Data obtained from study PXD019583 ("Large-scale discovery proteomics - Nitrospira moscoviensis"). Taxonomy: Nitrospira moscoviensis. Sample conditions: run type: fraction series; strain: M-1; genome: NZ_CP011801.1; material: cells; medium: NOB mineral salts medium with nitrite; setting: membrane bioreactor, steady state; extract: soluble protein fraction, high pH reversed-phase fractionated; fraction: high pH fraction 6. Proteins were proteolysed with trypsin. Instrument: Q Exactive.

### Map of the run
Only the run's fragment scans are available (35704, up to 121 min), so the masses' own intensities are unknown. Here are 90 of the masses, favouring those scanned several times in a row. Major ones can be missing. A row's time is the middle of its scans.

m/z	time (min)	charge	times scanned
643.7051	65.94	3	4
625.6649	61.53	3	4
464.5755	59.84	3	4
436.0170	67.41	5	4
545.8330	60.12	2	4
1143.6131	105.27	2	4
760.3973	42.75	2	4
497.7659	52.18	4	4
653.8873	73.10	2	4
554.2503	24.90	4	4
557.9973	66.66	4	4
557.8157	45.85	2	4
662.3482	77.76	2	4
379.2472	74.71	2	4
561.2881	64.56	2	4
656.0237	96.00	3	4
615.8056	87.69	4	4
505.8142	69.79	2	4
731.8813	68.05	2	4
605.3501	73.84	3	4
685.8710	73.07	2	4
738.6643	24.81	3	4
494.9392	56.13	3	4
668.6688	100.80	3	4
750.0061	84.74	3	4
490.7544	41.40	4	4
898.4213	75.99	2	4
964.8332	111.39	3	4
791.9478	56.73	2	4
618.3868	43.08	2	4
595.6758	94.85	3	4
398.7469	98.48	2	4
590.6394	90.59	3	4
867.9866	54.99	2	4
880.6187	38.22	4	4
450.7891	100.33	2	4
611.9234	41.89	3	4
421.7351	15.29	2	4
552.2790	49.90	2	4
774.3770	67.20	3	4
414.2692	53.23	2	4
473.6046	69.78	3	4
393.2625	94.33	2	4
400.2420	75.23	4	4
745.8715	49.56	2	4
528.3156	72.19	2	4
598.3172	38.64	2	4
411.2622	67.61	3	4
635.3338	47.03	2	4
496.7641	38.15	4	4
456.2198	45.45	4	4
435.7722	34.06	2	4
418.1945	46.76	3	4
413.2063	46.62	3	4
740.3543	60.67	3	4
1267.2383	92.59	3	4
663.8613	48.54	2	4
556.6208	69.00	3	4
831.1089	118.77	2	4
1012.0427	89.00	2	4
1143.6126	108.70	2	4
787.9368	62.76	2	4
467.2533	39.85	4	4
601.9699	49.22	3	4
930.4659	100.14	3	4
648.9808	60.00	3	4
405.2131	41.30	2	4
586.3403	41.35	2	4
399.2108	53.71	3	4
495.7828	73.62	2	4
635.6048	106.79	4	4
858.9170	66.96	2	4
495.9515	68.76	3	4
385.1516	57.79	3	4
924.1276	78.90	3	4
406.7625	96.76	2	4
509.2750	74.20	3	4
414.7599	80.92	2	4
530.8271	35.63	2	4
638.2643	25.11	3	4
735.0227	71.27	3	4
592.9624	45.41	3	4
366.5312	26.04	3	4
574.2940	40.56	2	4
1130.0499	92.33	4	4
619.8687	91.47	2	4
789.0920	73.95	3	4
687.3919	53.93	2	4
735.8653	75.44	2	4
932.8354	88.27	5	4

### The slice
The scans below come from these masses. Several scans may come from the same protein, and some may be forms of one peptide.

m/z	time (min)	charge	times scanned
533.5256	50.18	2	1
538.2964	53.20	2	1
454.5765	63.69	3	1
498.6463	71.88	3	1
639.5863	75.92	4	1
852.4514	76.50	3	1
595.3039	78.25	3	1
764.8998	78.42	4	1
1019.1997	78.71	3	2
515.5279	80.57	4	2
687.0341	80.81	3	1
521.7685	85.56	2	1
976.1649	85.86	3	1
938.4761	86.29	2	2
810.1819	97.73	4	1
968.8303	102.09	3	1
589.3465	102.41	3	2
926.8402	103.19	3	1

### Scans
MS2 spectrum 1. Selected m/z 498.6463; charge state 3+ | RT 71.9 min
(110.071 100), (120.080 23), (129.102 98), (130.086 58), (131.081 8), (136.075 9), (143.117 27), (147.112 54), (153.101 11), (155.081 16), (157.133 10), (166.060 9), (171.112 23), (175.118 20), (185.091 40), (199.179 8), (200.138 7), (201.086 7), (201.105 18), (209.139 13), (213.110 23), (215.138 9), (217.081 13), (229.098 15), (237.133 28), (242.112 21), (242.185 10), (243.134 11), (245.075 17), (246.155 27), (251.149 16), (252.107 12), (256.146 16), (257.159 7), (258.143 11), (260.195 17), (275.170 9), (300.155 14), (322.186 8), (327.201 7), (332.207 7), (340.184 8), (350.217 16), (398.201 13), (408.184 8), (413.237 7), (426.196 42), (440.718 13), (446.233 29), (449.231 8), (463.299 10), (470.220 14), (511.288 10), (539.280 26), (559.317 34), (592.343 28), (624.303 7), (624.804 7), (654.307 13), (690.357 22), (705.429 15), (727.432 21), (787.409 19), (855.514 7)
Proposed sequence: LGLELLKPELIQK
Posterior probability: 0.99
Protein: Cytokinin riboside 5'-monophosphate phosphoribohydrolase (NITMOv2_0243, A0A0K2G7T9)
Peaks accounted for:
- 147.112: y1+
- 275.170: y2+
- 727.432: y6+
- 171.112: b2+
- 413.237: b4+
- 129.102: y1-H2O+
- 130.086: y1-NH3+
- 257.159: y2-H2O+
- 258.143: y2-NH3+
- 153.101: b2-H2O+
- 143.117: a2+
Probable co-eluting peptide: HVILELPMIAEAR, 3+, precursor 497.95. Ions: y1+ 175.118, b2+ 237.133, y2+ 246.155, b3+ 350.217, y4+ 446.233, b4+ 463.299, y5+ 559.317, b5+ 592.343, y6+ 690.357, b6+ 705.429, y7+ 787.409

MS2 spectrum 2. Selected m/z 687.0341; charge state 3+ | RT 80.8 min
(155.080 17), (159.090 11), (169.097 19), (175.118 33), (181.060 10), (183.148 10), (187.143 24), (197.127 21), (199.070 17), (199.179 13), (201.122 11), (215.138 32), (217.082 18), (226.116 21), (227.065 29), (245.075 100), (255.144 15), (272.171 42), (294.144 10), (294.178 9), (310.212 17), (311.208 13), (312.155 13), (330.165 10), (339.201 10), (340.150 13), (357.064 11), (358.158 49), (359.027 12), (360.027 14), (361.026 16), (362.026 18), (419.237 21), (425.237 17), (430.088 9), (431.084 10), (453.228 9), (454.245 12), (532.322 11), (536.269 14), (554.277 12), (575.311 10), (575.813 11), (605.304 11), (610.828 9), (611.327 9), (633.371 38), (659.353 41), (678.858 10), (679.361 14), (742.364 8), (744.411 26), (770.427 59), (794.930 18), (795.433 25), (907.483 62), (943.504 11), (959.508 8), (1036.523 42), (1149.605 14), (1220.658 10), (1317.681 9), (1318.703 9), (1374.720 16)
Proposed sequence: EDLLTLGPALEHHTLFPR
Posterior probability: 0.99
Protein: Diaminopimelate epimerase (dapF, A0A0K2G7Y1)
Peaks accounted for:
- 175.118: y1+
- 272.171: y2+
- 419.237: y3+
- 532.322: y4+
- 633.371: y5+
- 770.427: y6+
- 907.483: y7+
- 454.245: y7++
- 1036.523: y8+
- 1149.605: y9+
- 575.311: y9++
- 1220.658: y10+
- 610.828: y10++
- 1317.681: y11+
- 659.353: y11++
- 1374.720: y12+
- 744.411: y13++
- 794.930: y14++
- 245.075: b2+
- 358.158: b3+
- 255.144: y2-NH3+
- 678.858: y12-H2O++
- 679.361: y12-NH3++
- 227.065: b2-H2O+
- 340.150: b3-H2O+
- 453.228: b4-H2O+
- 554.277: b5-H2O+
- 217.082: a2+
- 330.165: a3+
- 155.080: internal-GP
- 169.097: internal-PA
- 187.143: internal-LT-CO
- 197.127: internal-LT-H2O
- 215.138: internal-LT
- 226.116: internal-GPA
- 339.201: internal-LGPA
- 575.813: y9++ isotope
- 611.327: y10++ isotope
- 795.433: y14++ isotope

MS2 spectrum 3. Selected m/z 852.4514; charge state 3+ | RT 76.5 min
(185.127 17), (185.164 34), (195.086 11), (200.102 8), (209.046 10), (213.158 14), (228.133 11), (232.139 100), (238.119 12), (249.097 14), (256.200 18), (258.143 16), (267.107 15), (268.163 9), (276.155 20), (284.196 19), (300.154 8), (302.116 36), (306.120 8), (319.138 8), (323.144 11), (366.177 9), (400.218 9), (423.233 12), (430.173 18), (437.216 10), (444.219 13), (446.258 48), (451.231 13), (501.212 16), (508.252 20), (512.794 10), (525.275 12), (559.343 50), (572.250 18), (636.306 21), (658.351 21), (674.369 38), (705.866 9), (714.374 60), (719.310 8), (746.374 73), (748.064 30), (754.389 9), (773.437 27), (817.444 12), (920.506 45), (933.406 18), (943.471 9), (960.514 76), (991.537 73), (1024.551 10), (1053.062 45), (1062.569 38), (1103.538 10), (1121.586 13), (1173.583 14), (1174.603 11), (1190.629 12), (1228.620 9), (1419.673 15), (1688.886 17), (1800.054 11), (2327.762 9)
Proposed sequence: ALEHGQPAAGDRPVPLEFLLPN[Deamidated]GR
Posterior probability: 0.90
Protein: Putative Pytoene desaturase (NITMOv2_1425, A0A0K2GB88)
Peaks accounted for:
- 232.139: y2+
- 444.219: y4+
- 817.444: y7+
- 960.514: y18++
- 1024.551: y19++
- 1053.062: y20++
- 1121.586: y21++
- 748.064: y21+++
- 185.127: b2+
- 451.231: b4+
- 508.252: b5+
- 636.306: b6+
- 943.471: b18++
- 423.233: a4+
- 200.102: internal-AAG
- 323.144: internal-HGQ
- 437.216: internal-LEHG

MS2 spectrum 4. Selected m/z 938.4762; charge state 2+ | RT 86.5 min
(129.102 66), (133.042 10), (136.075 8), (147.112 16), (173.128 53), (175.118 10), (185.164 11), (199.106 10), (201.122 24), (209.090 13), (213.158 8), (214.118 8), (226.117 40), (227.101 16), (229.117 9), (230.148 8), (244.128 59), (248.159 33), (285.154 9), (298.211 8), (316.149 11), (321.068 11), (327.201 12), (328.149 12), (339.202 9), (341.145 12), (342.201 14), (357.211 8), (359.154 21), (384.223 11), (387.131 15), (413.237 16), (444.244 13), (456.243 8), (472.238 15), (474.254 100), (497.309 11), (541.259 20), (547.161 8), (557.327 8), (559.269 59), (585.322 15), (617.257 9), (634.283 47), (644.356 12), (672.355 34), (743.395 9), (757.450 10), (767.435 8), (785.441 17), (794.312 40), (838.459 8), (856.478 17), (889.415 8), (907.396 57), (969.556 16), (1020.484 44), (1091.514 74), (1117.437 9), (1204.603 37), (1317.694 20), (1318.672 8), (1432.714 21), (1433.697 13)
Proposed sequence: SIDKDLLAILC[Carbamidomethyl]C[Carbamidomethyl]PETK
Posterior probability: 0.99
Protein: Uncharacterized protein (NITMOv2_0249, A0A0K2G6W1)
Peaks accounted for:
- 147.112: y1+
- 248.159: y2+
- 474.254: y4+
- 634.283: y5+
- 794.312: y6+
- 907.396: y7+
- 1020.484: y8+
- 1091.514: y9+
- 1204.603: y10+
- 1317.694: y11+
- 1432.714: y12+
- 201.122: b2+
- 316.149: b3+
- 444.244: b4+
- 559.269: b5+
- 672.355: b6+
- 785.441: b7+
- 856.478: b8+
- 969.556: b9+
- 129.102: y1-H2O+
- 230.148: y2-H2O+
- 456.243: y4-H2O+
- 617.257: y5-NH3+
- 541.259: b5-H2O+
- 767.435: b7-H2O+
- 838.459: b8-H2O+
- 173.128: a2+
- 644.356: a6+
- 199.106: internal-PE-CO
- 209.090: internal-PE-H2O
- 227.101: internal-PE
- 229.117: internal-ID
- 244.128: internal-DK
- 298.211: internal-LLA
- 321.068: internal-C[Carbamidomethyl]C[Carbamidomethyl]
- 328.149: internal-PET
- 342.201: internal-DLL
- 357.211: internal-IDK
- 359.154: internal-DKD
- 387.131: internal-C[Carbamidomethyl]PE
- 413.237: internal-DLLA
- 472.238: internal-IDKD
- 547.161: internal-C[Carbamidomethyl]C[Carbamidomethyl]PE
- 133.042: immonium C(cam)

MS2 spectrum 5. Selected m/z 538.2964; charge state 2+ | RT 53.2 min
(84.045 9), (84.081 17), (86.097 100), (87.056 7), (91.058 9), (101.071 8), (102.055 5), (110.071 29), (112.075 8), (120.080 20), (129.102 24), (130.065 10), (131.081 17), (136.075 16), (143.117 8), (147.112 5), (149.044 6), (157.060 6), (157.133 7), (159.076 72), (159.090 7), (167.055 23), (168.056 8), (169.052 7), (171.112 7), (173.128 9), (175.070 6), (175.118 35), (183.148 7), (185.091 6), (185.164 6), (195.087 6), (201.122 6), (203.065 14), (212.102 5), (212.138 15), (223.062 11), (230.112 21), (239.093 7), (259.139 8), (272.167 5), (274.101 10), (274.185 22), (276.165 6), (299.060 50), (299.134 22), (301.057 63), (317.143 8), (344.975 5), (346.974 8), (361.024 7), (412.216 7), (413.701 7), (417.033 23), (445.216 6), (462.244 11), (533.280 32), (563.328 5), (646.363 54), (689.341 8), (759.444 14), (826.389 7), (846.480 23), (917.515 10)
Proposed sequence: TGASIIAWTR
Posterior probability: 0.99
Protein: Putative Glutathione-regulated potassium-efflux system (NITMOv2_4520, A0A0K2GJ47)
Peaks accounted for:
- 175.118: y1+
- 276.165: y2+
- 462.244: y3+
- 533.280: y4+
- 646.363: y5+
- 759.444: y6+
- 846.480: y7+
- 917.515: y8+
- 159.076: b2+
- 230.112: b3+
- 317.143: b4+
- 259.139: y2-NH3+
- 445.216: y3-NH3+
- 212.102: b3-H2O+
- 299.134: b4-H2O+
- 412.216: b5-H2O+
- 131.081: a2+
- 173.128: internal-SI-CO
- 201.122: internal-SI
- 86.097: immonium L/I
- 159.090: immonium W

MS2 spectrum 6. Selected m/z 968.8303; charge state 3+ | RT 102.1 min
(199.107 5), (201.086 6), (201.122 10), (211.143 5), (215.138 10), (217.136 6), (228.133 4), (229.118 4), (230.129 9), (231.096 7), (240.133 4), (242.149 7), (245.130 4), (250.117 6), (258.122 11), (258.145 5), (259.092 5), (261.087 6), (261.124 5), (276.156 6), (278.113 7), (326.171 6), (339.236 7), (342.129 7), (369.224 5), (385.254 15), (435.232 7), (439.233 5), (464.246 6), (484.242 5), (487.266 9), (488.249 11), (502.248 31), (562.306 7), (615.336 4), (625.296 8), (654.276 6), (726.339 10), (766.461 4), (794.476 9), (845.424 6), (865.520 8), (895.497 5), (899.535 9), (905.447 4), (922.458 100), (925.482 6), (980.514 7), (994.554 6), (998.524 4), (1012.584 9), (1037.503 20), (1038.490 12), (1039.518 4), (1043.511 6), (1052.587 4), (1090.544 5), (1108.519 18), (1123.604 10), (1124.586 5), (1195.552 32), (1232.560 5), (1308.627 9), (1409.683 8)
Proposed sequence: WAPIKGLEGVAEELTLSADPVTGEYTR with an M+2 precursor
Posterior probability: 0.90
Protein: ChrR-like cupin domain-containing protein (NITMOv2_2323, A0A0K2GCR3)
Peaks accounted for:
- 439.233: y3+
- 625.296: y5+
- 726.339: y6+
- 922.458: y8+
- 1108.519: y10+
- 1195.552: y11+
- 1308.627: y12+
- 1409.683: y13+
- 258.122: b2+
- 766.461: b7+
- 895.497: b8+
- 230.129: a2+
- 201.086: internal-AE
- 201.122: internal-LS
- 211.143: internal-PI
- 215.138: internal-LT
- 228.133: internal-GVA
- 231.096: internal-EE-CO
- 240.133: internal-VTG-H2O
- 258.145: internal-VTG
- 259.092: internal-EE
- 339.236: internal-PIK

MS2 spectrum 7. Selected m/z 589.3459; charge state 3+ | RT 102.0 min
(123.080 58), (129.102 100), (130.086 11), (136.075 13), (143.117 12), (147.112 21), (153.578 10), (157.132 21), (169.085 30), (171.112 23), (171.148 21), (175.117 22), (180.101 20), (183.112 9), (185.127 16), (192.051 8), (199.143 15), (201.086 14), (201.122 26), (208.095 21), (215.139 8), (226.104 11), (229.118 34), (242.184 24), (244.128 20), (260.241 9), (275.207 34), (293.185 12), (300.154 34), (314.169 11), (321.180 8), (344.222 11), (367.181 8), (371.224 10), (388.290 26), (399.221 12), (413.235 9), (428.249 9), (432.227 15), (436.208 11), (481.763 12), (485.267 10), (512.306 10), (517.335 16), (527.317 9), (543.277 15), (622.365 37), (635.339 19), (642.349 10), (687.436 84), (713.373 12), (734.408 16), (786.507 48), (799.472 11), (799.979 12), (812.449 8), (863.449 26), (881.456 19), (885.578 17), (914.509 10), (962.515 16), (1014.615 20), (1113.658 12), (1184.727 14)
Proposed sequence: unassigned

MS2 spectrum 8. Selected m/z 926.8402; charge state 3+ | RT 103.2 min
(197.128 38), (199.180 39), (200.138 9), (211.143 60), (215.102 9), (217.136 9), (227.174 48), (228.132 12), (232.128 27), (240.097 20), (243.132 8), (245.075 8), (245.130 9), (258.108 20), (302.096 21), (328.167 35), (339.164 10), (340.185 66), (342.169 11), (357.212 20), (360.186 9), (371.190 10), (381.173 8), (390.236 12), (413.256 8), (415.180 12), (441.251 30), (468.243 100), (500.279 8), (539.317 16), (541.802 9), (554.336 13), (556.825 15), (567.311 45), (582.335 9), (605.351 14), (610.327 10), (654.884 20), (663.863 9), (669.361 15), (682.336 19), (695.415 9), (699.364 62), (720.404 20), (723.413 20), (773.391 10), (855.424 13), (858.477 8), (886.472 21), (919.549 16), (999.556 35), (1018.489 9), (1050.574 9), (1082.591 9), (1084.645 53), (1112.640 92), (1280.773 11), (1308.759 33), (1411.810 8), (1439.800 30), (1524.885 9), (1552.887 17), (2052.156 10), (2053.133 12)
Proposed sequence: ILYPIRENIPVMLIDEGIPLEQVN
Posterior probability: 0.90
Protein: Uncharacterized protein (NITMOv2_0249, A0A0K2G6W1)
Peaks accounted for:
- 232.128: y2+
- 360.186: y3+
- 699.364: y6+
- 227.174: b2+
- 390.236: b3+
- 999.556: b8+
- 500.279: b8++
- 1112.640: b9+
- 556.825: b9++
- 605.351: b10++
- 1308.759: b11+
- 654.884: b11++
- 1439.800: b12+
- 720.404: b12++
- 1552.887: b13+
- 215.102: y2-NH3+
- 682.336: y6-NH3+
- 199.180: a2+
- 1084.645: a9+
- 1280.773: a11+
- 1411.810: a12+
- 1524.885: a13+
- 302.096: internal-DEG
- 328.167: internal-PVM
- 340.185: internal-PLE
- 371.190: internal-LEQ
- 415.180: internal-IDEG
- 441.251: internal-IPVM
- 468.243: internal-PLEQ
- 554.336: internal-PVMLI
- 567.311: internal-PLEQV
- 610.327: internal-PIREN
- 669.361: internal-PVMLID
- 723.413: internal-PIRENI

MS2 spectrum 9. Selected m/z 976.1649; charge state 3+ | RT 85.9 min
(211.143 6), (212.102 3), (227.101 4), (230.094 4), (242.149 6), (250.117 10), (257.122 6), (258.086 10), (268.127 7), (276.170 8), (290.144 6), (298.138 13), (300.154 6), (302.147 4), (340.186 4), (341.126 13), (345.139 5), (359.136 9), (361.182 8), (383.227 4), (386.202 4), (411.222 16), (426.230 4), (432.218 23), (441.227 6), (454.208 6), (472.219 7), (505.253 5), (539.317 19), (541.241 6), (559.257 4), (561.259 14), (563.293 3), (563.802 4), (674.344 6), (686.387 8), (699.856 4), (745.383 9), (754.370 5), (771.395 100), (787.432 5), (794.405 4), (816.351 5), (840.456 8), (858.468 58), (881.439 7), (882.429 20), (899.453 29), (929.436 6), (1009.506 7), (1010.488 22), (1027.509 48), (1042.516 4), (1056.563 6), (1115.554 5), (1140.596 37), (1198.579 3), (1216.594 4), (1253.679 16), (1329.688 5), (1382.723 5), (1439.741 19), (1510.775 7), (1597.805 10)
Proposed sequence: ATFKPEALPC[Carbamidomethyl]TLSAGELIQQPIEAADR
Posterior probability: 0.99
Protein: Diaminopimelate epimerase (dapF, A0A0K2G7Y1)
Peaks accounted for:
- 290.144: y2+
- 361.182: y3+
- 432.218: y4+
- 561.259: y5+
- 771.395: y7+
- 386.202: y7++
- 899.453: y8+
- 1027.509: y9+
- 1140.596: y10+
- 1253.679: y11+
- 1382.723: y12+
- 1439.741: y13+
- 1510.775: y14+
- 1597.805: y15+
- 674.344: b6+
- 745.383: b7+
- 858.468: b8+
- 1115.554: b10+
- 1216.594: b11+
- 1329.688: b12+
- 754.370: y7-NH3+
- 881.439: y8-H2O+
- 882.429: y8-NH3+
- 441.227: y8-H2O++
- 1009.506: y9-H2O+
- 1010.488: y9-NH3+
- 505.253: y9-H2O++
- 302.147: b3-H2O+
- 840.456: b8-H2O+
- 1198.579: b11-H2O+
- 699.856: b13-H2O++
- 211.143: internal-LP
- 227.101: internal-PE
- 242.149: internal-IQ
- 257.122: internal-QQ
- 276.170: internal-FK
- 298.138: internal-PEA
- 300.154: internal-GEL
- 340.186: internal-PIE
- 341.126: internal-PC[Carbamidomethyl]T-H2O
- 345.139: internal-SAGE
- 359.136: internal-PC[Carbamidomethyl]T
- 411.222: internal-PEAL
- 426.230: internal-KPEA
- 472.219: internal-LPC[Carbamidomethyl]T

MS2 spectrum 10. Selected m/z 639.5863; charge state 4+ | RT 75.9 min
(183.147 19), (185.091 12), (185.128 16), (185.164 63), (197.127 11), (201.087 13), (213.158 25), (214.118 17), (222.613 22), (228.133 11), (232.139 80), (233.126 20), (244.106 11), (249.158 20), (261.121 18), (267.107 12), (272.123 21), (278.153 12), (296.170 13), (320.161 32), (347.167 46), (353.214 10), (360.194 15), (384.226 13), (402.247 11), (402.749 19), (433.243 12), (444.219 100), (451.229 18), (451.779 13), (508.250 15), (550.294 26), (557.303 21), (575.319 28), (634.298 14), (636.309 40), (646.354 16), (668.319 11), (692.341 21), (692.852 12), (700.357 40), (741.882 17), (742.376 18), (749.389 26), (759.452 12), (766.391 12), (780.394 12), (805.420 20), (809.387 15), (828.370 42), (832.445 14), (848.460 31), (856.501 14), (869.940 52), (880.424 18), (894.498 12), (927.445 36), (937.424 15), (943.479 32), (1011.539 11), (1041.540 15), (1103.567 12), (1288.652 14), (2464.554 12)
The same neutral mass as scan 3, in a different charge state. Shared peaks include that scan's b2+, b4+, b5+, b6+, b18++, y2+ and y4+.
Proposed sequence: ALEHGQPAAGDRPVPLEFLLPN[Deamidated]GR
Posterior probability: 0.98
Protein: Putative Pytoene desaturase (NITMOv2_1425, A0A0K2GB88)
Peaks accounted for:
- 232.139: y2+
- 347.167: y3+
- 444.219: y4+
- 222.613: y4++
- 557.303: y5+
- 185.128: b2+
- 451.229: b4+
- 508.250: b5+
- 636.309: b6+
- 700.357: b14++
- 805.420: b16++
- 869.940: b17++
- 943.479: b18++
- 832.445: y15-NH3++

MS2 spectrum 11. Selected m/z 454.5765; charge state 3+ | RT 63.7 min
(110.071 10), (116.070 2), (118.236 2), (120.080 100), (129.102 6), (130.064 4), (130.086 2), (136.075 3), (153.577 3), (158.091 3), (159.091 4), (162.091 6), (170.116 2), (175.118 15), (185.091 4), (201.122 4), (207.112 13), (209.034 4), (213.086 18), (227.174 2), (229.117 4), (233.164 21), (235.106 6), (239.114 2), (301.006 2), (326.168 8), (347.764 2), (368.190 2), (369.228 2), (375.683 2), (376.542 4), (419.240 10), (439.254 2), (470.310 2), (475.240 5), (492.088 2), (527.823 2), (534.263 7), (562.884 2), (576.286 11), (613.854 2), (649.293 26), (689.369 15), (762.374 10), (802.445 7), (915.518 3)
Proposed sequence: FSPDLILTHYR
Posterior probability: 0.99
Protein: Putative LmbE-like protein (NITMOv2_3403, A0A0K2GFQ3)
Peaks accounted for:
- 175.118: y1+
- 475.240: y3+
- 576.286: y4+
- 689.369: y5+
- 802.445: y6+
- 376.542: y9+++
- 235.106: b2+
- 158.091: y1-NH3+
- 207.112: a2+
- 185.091: internal-SP
- 201.122: internal-DL-CO
- 213.086: internal-PD
- 227.174: internal-LI
- 229.117: internal-DL
- 239.114: internal-TH
- 326.168: internal-PDL
- 439.254: internal-PDLI
- 110.071: immonium H
- 120.080: immonium F
- 136.075: immonium Y

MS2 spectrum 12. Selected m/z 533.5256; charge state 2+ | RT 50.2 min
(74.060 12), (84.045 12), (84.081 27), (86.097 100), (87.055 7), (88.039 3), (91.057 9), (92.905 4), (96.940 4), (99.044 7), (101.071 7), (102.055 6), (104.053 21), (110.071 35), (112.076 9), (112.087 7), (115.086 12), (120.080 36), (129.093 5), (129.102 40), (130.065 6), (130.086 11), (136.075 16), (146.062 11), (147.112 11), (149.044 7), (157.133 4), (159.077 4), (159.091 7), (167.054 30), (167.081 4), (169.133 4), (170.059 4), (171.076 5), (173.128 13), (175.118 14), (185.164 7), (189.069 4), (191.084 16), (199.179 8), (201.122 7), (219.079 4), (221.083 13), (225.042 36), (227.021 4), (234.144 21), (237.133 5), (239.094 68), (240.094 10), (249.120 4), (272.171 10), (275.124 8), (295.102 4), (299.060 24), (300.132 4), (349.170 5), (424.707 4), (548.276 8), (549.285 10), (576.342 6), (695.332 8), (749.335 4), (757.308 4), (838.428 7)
Proposed sequence: none found

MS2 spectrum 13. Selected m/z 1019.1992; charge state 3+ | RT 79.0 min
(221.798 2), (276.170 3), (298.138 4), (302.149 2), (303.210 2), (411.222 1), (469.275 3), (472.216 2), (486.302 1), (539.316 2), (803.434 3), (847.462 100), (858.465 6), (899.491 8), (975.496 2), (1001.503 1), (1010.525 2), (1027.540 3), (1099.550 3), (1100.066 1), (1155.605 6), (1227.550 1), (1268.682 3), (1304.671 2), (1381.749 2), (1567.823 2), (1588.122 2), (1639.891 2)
Proposed sequence: ATFKPEALPC[Carbamidomethyl]TLSAGELIQQPIEAADRK with an M+1 precursor
Posterior probability: 0.90
Protein: Diaminopimelate epimerase (dapF, A0A0K2G7Y1)
Peaks accounted for:
- 303.210: y2+
- 899.491: y8+
- 1027.540: y9+
- 1155.605: y10+
- 1268.682: y11+
- 1381.749: y12+
- 1567.823: y14+
- 858.465: b8+
- 1010.525: y9-NH3+
- 302.149: b3-H2O+

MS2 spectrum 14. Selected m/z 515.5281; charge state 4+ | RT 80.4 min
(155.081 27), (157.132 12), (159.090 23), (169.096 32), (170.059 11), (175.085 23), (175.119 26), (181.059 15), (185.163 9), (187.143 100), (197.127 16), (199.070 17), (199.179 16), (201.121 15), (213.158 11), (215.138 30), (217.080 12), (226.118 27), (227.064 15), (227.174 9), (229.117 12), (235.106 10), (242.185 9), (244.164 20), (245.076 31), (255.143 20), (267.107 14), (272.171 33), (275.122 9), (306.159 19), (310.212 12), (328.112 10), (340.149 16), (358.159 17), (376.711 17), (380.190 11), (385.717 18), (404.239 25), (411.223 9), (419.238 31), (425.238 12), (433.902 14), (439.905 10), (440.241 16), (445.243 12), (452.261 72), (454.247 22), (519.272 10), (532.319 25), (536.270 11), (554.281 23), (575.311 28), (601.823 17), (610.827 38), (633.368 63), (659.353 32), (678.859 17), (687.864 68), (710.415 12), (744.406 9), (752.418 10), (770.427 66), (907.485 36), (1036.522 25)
Same neutral mass as scan 2, in a different charge state and at about the same time. The peaks in common include scan 2's y6+, y7+, y7++, y8+, y9++, y10++, y11++ and y13++.
Proposed sequence: EDLLTLGPALEHHTLFPR
Posterior probability: 0.99
Protein: Diaminopimelate epimerase (dapF, A0A0K2G7Y1)
Peaks accounted for:
- 175.119: y1+
- 272.171: y2+
- 419.238: y3+
- 532.319: y4+
- 633.368: y5+
- 770.427: y6+
- 385.717: y6++
- 907.485: y7+
- 454.247: y7++
- 1036.522: y8+
- 575.311: y9++
- 610.827: y10++
- 659.353: y11++
- 439.905: y11+++
- 687.864: y12++
- 744.406: y13++
- 245.076: b2+
- 358.159: b3+
- 255.143: y2-NH3+
- 752.418: y6-H2O+
- 376.711: y6-H2O++
- 445.243: y7-H2O++
- 601.823: y10-H2O++
- 678.859: y12-H2O++
- 227.064: b2-H2O+
- 340.149: b3-H2O+
- 554.281: b5-H2O+
- 217.080: a2+
- 155.081: internal-GP
- 169.096: internal-PA
- 187.143: internal-LT-CO
- 197.127: internal-LT-H2O
- 199.179: internal-LL-CO
- 201.121: internal-DL-CO
- 215.138: internal-LT
- 226.118: internal-GPA
- 227.174: internal-LL
- 229.117: internal-DL
- 267.107: internal-EH
- 275.122: internal-HH
- 380.190: internal-LEH
- 411.223: internal-PALE
- 440.241: y11+++ isotope

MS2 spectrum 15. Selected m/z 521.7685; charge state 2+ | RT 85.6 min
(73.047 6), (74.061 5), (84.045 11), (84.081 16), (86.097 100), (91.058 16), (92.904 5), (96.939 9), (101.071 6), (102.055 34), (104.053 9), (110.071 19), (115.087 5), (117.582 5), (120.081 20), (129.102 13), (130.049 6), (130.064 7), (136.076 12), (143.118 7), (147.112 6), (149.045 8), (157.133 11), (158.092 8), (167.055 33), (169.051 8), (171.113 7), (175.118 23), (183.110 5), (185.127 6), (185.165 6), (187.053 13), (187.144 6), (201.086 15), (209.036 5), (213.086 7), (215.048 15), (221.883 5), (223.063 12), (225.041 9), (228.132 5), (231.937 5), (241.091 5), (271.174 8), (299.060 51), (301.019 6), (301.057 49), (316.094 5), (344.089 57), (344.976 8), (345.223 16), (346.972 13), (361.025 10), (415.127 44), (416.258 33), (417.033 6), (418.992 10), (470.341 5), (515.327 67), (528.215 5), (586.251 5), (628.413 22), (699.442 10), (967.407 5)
Proposed sequence: C[Pyro-carbamidomethyl]AEAIVAGLR
Posterior probability: 0.75
Protein: Putative Pytoene desaturase (NITMOv2_1425, A0A0K2GB88), if the peptide is right
Peaks accounted for:
- 175.118: y1+
- 345.223: y3+
- 416.258: y4+
- 515.327: y5+
- 628.413: y6+
- 699.442: y7+
- 215.048: b2+
- 344.089: b3+
- 415.127: b4+
- 528.215: b5+
- 158.092: y1-NH3+
- 271.174: y2-NH3+
- 187.053: a2+
- 316.094: a3+
- 143.118: internal-VA-CO
- 157.133: internal-AI-CO
- 171.113: internal-VA
- 185.127: internal-AI
- 201.086: internal-AE
- 228.132: internal-VAG
- 84.045: immonium E-H2O
- 86.097: immonium L/I
- 102.055: immonium E

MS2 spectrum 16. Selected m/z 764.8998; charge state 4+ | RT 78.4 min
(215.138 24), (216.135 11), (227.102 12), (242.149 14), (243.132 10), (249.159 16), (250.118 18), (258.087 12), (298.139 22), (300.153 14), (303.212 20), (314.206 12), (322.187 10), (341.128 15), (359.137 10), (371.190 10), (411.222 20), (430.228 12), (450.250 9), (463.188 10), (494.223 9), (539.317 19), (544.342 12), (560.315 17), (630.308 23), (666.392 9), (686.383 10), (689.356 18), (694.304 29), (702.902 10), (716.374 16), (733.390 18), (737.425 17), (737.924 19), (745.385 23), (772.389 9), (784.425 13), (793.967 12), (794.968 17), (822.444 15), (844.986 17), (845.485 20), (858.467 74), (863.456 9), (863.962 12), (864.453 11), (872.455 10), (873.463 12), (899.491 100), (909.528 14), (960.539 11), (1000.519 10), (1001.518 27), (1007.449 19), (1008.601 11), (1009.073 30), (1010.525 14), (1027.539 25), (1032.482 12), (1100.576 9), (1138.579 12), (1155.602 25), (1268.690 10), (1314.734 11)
Proposed sequence: ATFKPEALPC[Carbamidomethyl]TLSAGELIQQPIEAADRK with an M+2 precursor
Posterior probability: 0.90
Protein: Diaminopimelate epimerase (dapF, A0A0K2G7Y1)
Peaks accounted for:
- 303.212: y2+
- 560.315: y5+
- 689.356: y6+
- 899.491: y8+
- 450.250: y8++
- 1027.539: y9+
- 1155.602: y10+
- 1268.690: y11+
- 784.425: y14++
- 863.456: y16++
- 745.385: b7+
- 858.467: b8+
- 1010.525: y9-NH3+
- 1138.579: y10-NH3+
- 298.139: internal-PEA
- 300.153: internal-GEL
- 341.128: internal-PC[Carbamidomethyl]T-H2O
- 359.137: internal-PC[Carbamidomethyl]T
- 371.190: internal-AGEL
- 411.222: internal-PEAL
- 863.962: y16++ isotope

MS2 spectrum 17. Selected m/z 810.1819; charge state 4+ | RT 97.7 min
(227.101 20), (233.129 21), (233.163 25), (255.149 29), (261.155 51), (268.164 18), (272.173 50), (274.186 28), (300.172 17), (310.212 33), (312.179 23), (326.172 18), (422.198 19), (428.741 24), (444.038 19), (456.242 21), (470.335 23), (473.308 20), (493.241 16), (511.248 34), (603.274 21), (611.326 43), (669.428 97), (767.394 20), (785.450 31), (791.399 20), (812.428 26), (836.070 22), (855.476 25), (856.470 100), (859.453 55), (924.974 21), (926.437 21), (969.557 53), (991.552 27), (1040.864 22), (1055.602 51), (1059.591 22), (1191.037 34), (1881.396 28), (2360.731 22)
Proposed sequence: SIDKDLLAILC[Carbamidomethyl]C[Carbamidomethyl]PETKQPVSLADPVLVNK with an M+1 precursor
Posterior probability: 0.80
Not ruled out: SIDKDLLAILC[Carbamidomethyl]C[Carbamidomethyl]PETKQ[Deamidated]PVSLADPVLVNK - 0.05
Deamidation and a 13C precursor both add about 1 Da.
Protein: Uncharacterized protein (NITMOv2_0249, A0A0K2G6W1)
Peaks accounted for (first sequence):
- 261.155: y2+
- 473.308: y4+
- 669.428: y6+
- 1055.602: y10+
- 785.450: b7+
- 856.470: b8+
- 428.741: b8++
- 969.557: b9+
- 310.212: internal-PVL
- 456.242: internal-PETK

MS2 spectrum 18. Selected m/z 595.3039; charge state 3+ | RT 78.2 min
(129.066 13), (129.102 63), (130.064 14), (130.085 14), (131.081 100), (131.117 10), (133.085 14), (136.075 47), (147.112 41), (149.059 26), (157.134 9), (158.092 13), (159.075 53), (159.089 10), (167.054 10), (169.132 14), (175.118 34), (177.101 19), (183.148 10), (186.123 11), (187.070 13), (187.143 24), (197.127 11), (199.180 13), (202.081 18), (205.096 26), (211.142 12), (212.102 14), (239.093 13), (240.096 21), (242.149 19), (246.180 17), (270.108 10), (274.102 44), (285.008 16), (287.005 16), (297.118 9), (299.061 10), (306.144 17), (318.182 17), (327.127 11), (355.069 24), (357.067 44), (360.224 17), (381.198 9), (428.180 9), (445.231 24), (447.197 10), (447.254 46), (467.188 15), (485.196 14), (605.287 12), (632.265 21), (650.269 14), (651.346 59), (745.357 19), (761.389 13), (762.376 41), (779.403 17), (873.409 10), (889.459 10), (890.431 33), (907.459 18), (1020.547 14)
Proposed sequence: no peptide assigned
A peptide near this m/z would explain some peaks: SADATGFLLQQGFSNVK, 3+, precursor 594.97. Ions: y1+ 147.112, b2+ 159.075, y2+ 246.180, b3+ 274.102, y3+ 360.224, y4+ 447.254, y6+ 651.346, y7+ 779.403, y8+ 907.459, y9+ 1020.547

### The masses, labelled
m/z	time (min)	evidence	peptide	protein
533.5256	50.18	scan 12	no label	-
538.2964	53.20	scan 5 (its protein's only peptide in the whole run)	TGASIIAWTR	Putative Glutathione-regulated potassium-efflux system (A0A0K2GJ47) (rests on one peptide)
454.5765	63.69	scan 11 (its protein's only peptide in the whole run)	FSPDLILTHYR	Putative LmbE-like protein (A0A0K2GFQ3) (rests on one peptide)
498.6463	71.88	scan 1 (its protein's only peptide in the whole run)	LGLELLKPELIQK	Cytokinin riboside 5'-monophosphate phosphoribohydrolase (A0A0K2G7T9) (rests on one peptide)
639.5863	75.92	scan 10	ALEHGQPAAGDRPVPLEFLLPN[Deamidated]GR	Putative Pytoene desaturase (A0A0K2GB88)
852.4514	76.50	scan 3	ALEHGQPAAGDRPVPLEFLLPN[Deamidated]GR	Putative Pytoene desaturase (A0A0K2GB88)
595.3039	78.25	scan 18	no label	-
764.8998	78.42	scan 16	ATFKPEALPC[Carbamidomethyl]TLSAGELIQQPIEAADRK with an M+2 precursor	dapF
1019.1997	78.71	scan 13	ATFKPEALPC[Carbamidomethyl]TLSAGELIQQPIEAADRK with an M+1 precursor	dapF
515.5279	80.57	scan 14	EDLLTLGPALEHHTLFPR	dapF
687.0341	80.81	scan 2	EDLLTLGPALEHHTLFPR	dapF
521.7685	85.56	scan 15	C[Pyro-carbamidomethyl]AEAIVAGLR (uncertain)	Putative Pytoene desaturase (A0A0K2GB88), if the peptide is right
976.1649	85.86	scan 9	ATFKPEALPC[Carbamidomethyl]TLSAGELIQQPIEAADR	dapF
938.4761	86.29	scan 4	SIDKDLLAILC[Carbamidomethyl]C[Carbamidomethyl]PETK	Uncharacterized protein (A0A0K2G6W1)
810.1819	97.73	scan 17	SIDKDLLAILC[Carbamidomethyl]C[Carbamidomethyl]PETKQPVSLADPVLVNK with an M+1 precursor (uncertain)	Uncharacterized protein (A0A0K2G6W1)
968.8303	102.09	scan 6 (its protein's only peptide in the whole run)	WAPIKGLEGVAEELTLSADPVTGEYTR with an M+2 precursor	ChrR-like cupin domain-containing protein (A0A0K2GCR3) (rests on one peptide)
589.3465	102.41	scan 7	no label	-
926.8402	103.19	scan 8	ILYPIRENIPVMLIDEGIPLEQVN	Uncharacterized protein (A0A0K2G6W1)

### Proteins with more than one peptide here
- Scans 2, 9, 13, 14 and 16: 3 peptides of Diaminopimelate epimerase (dapF, A0A0K2G7Y1). These scans cover residues 126-153 and 179-196 of its 289 residues.
- Scans 4, 8 and 17: 3 peptides of Uncharacterized protein (NITMOv2_0249, A0A0K2G6W1). These scans cover residues 2-30 and 63-86 of its 86 residues.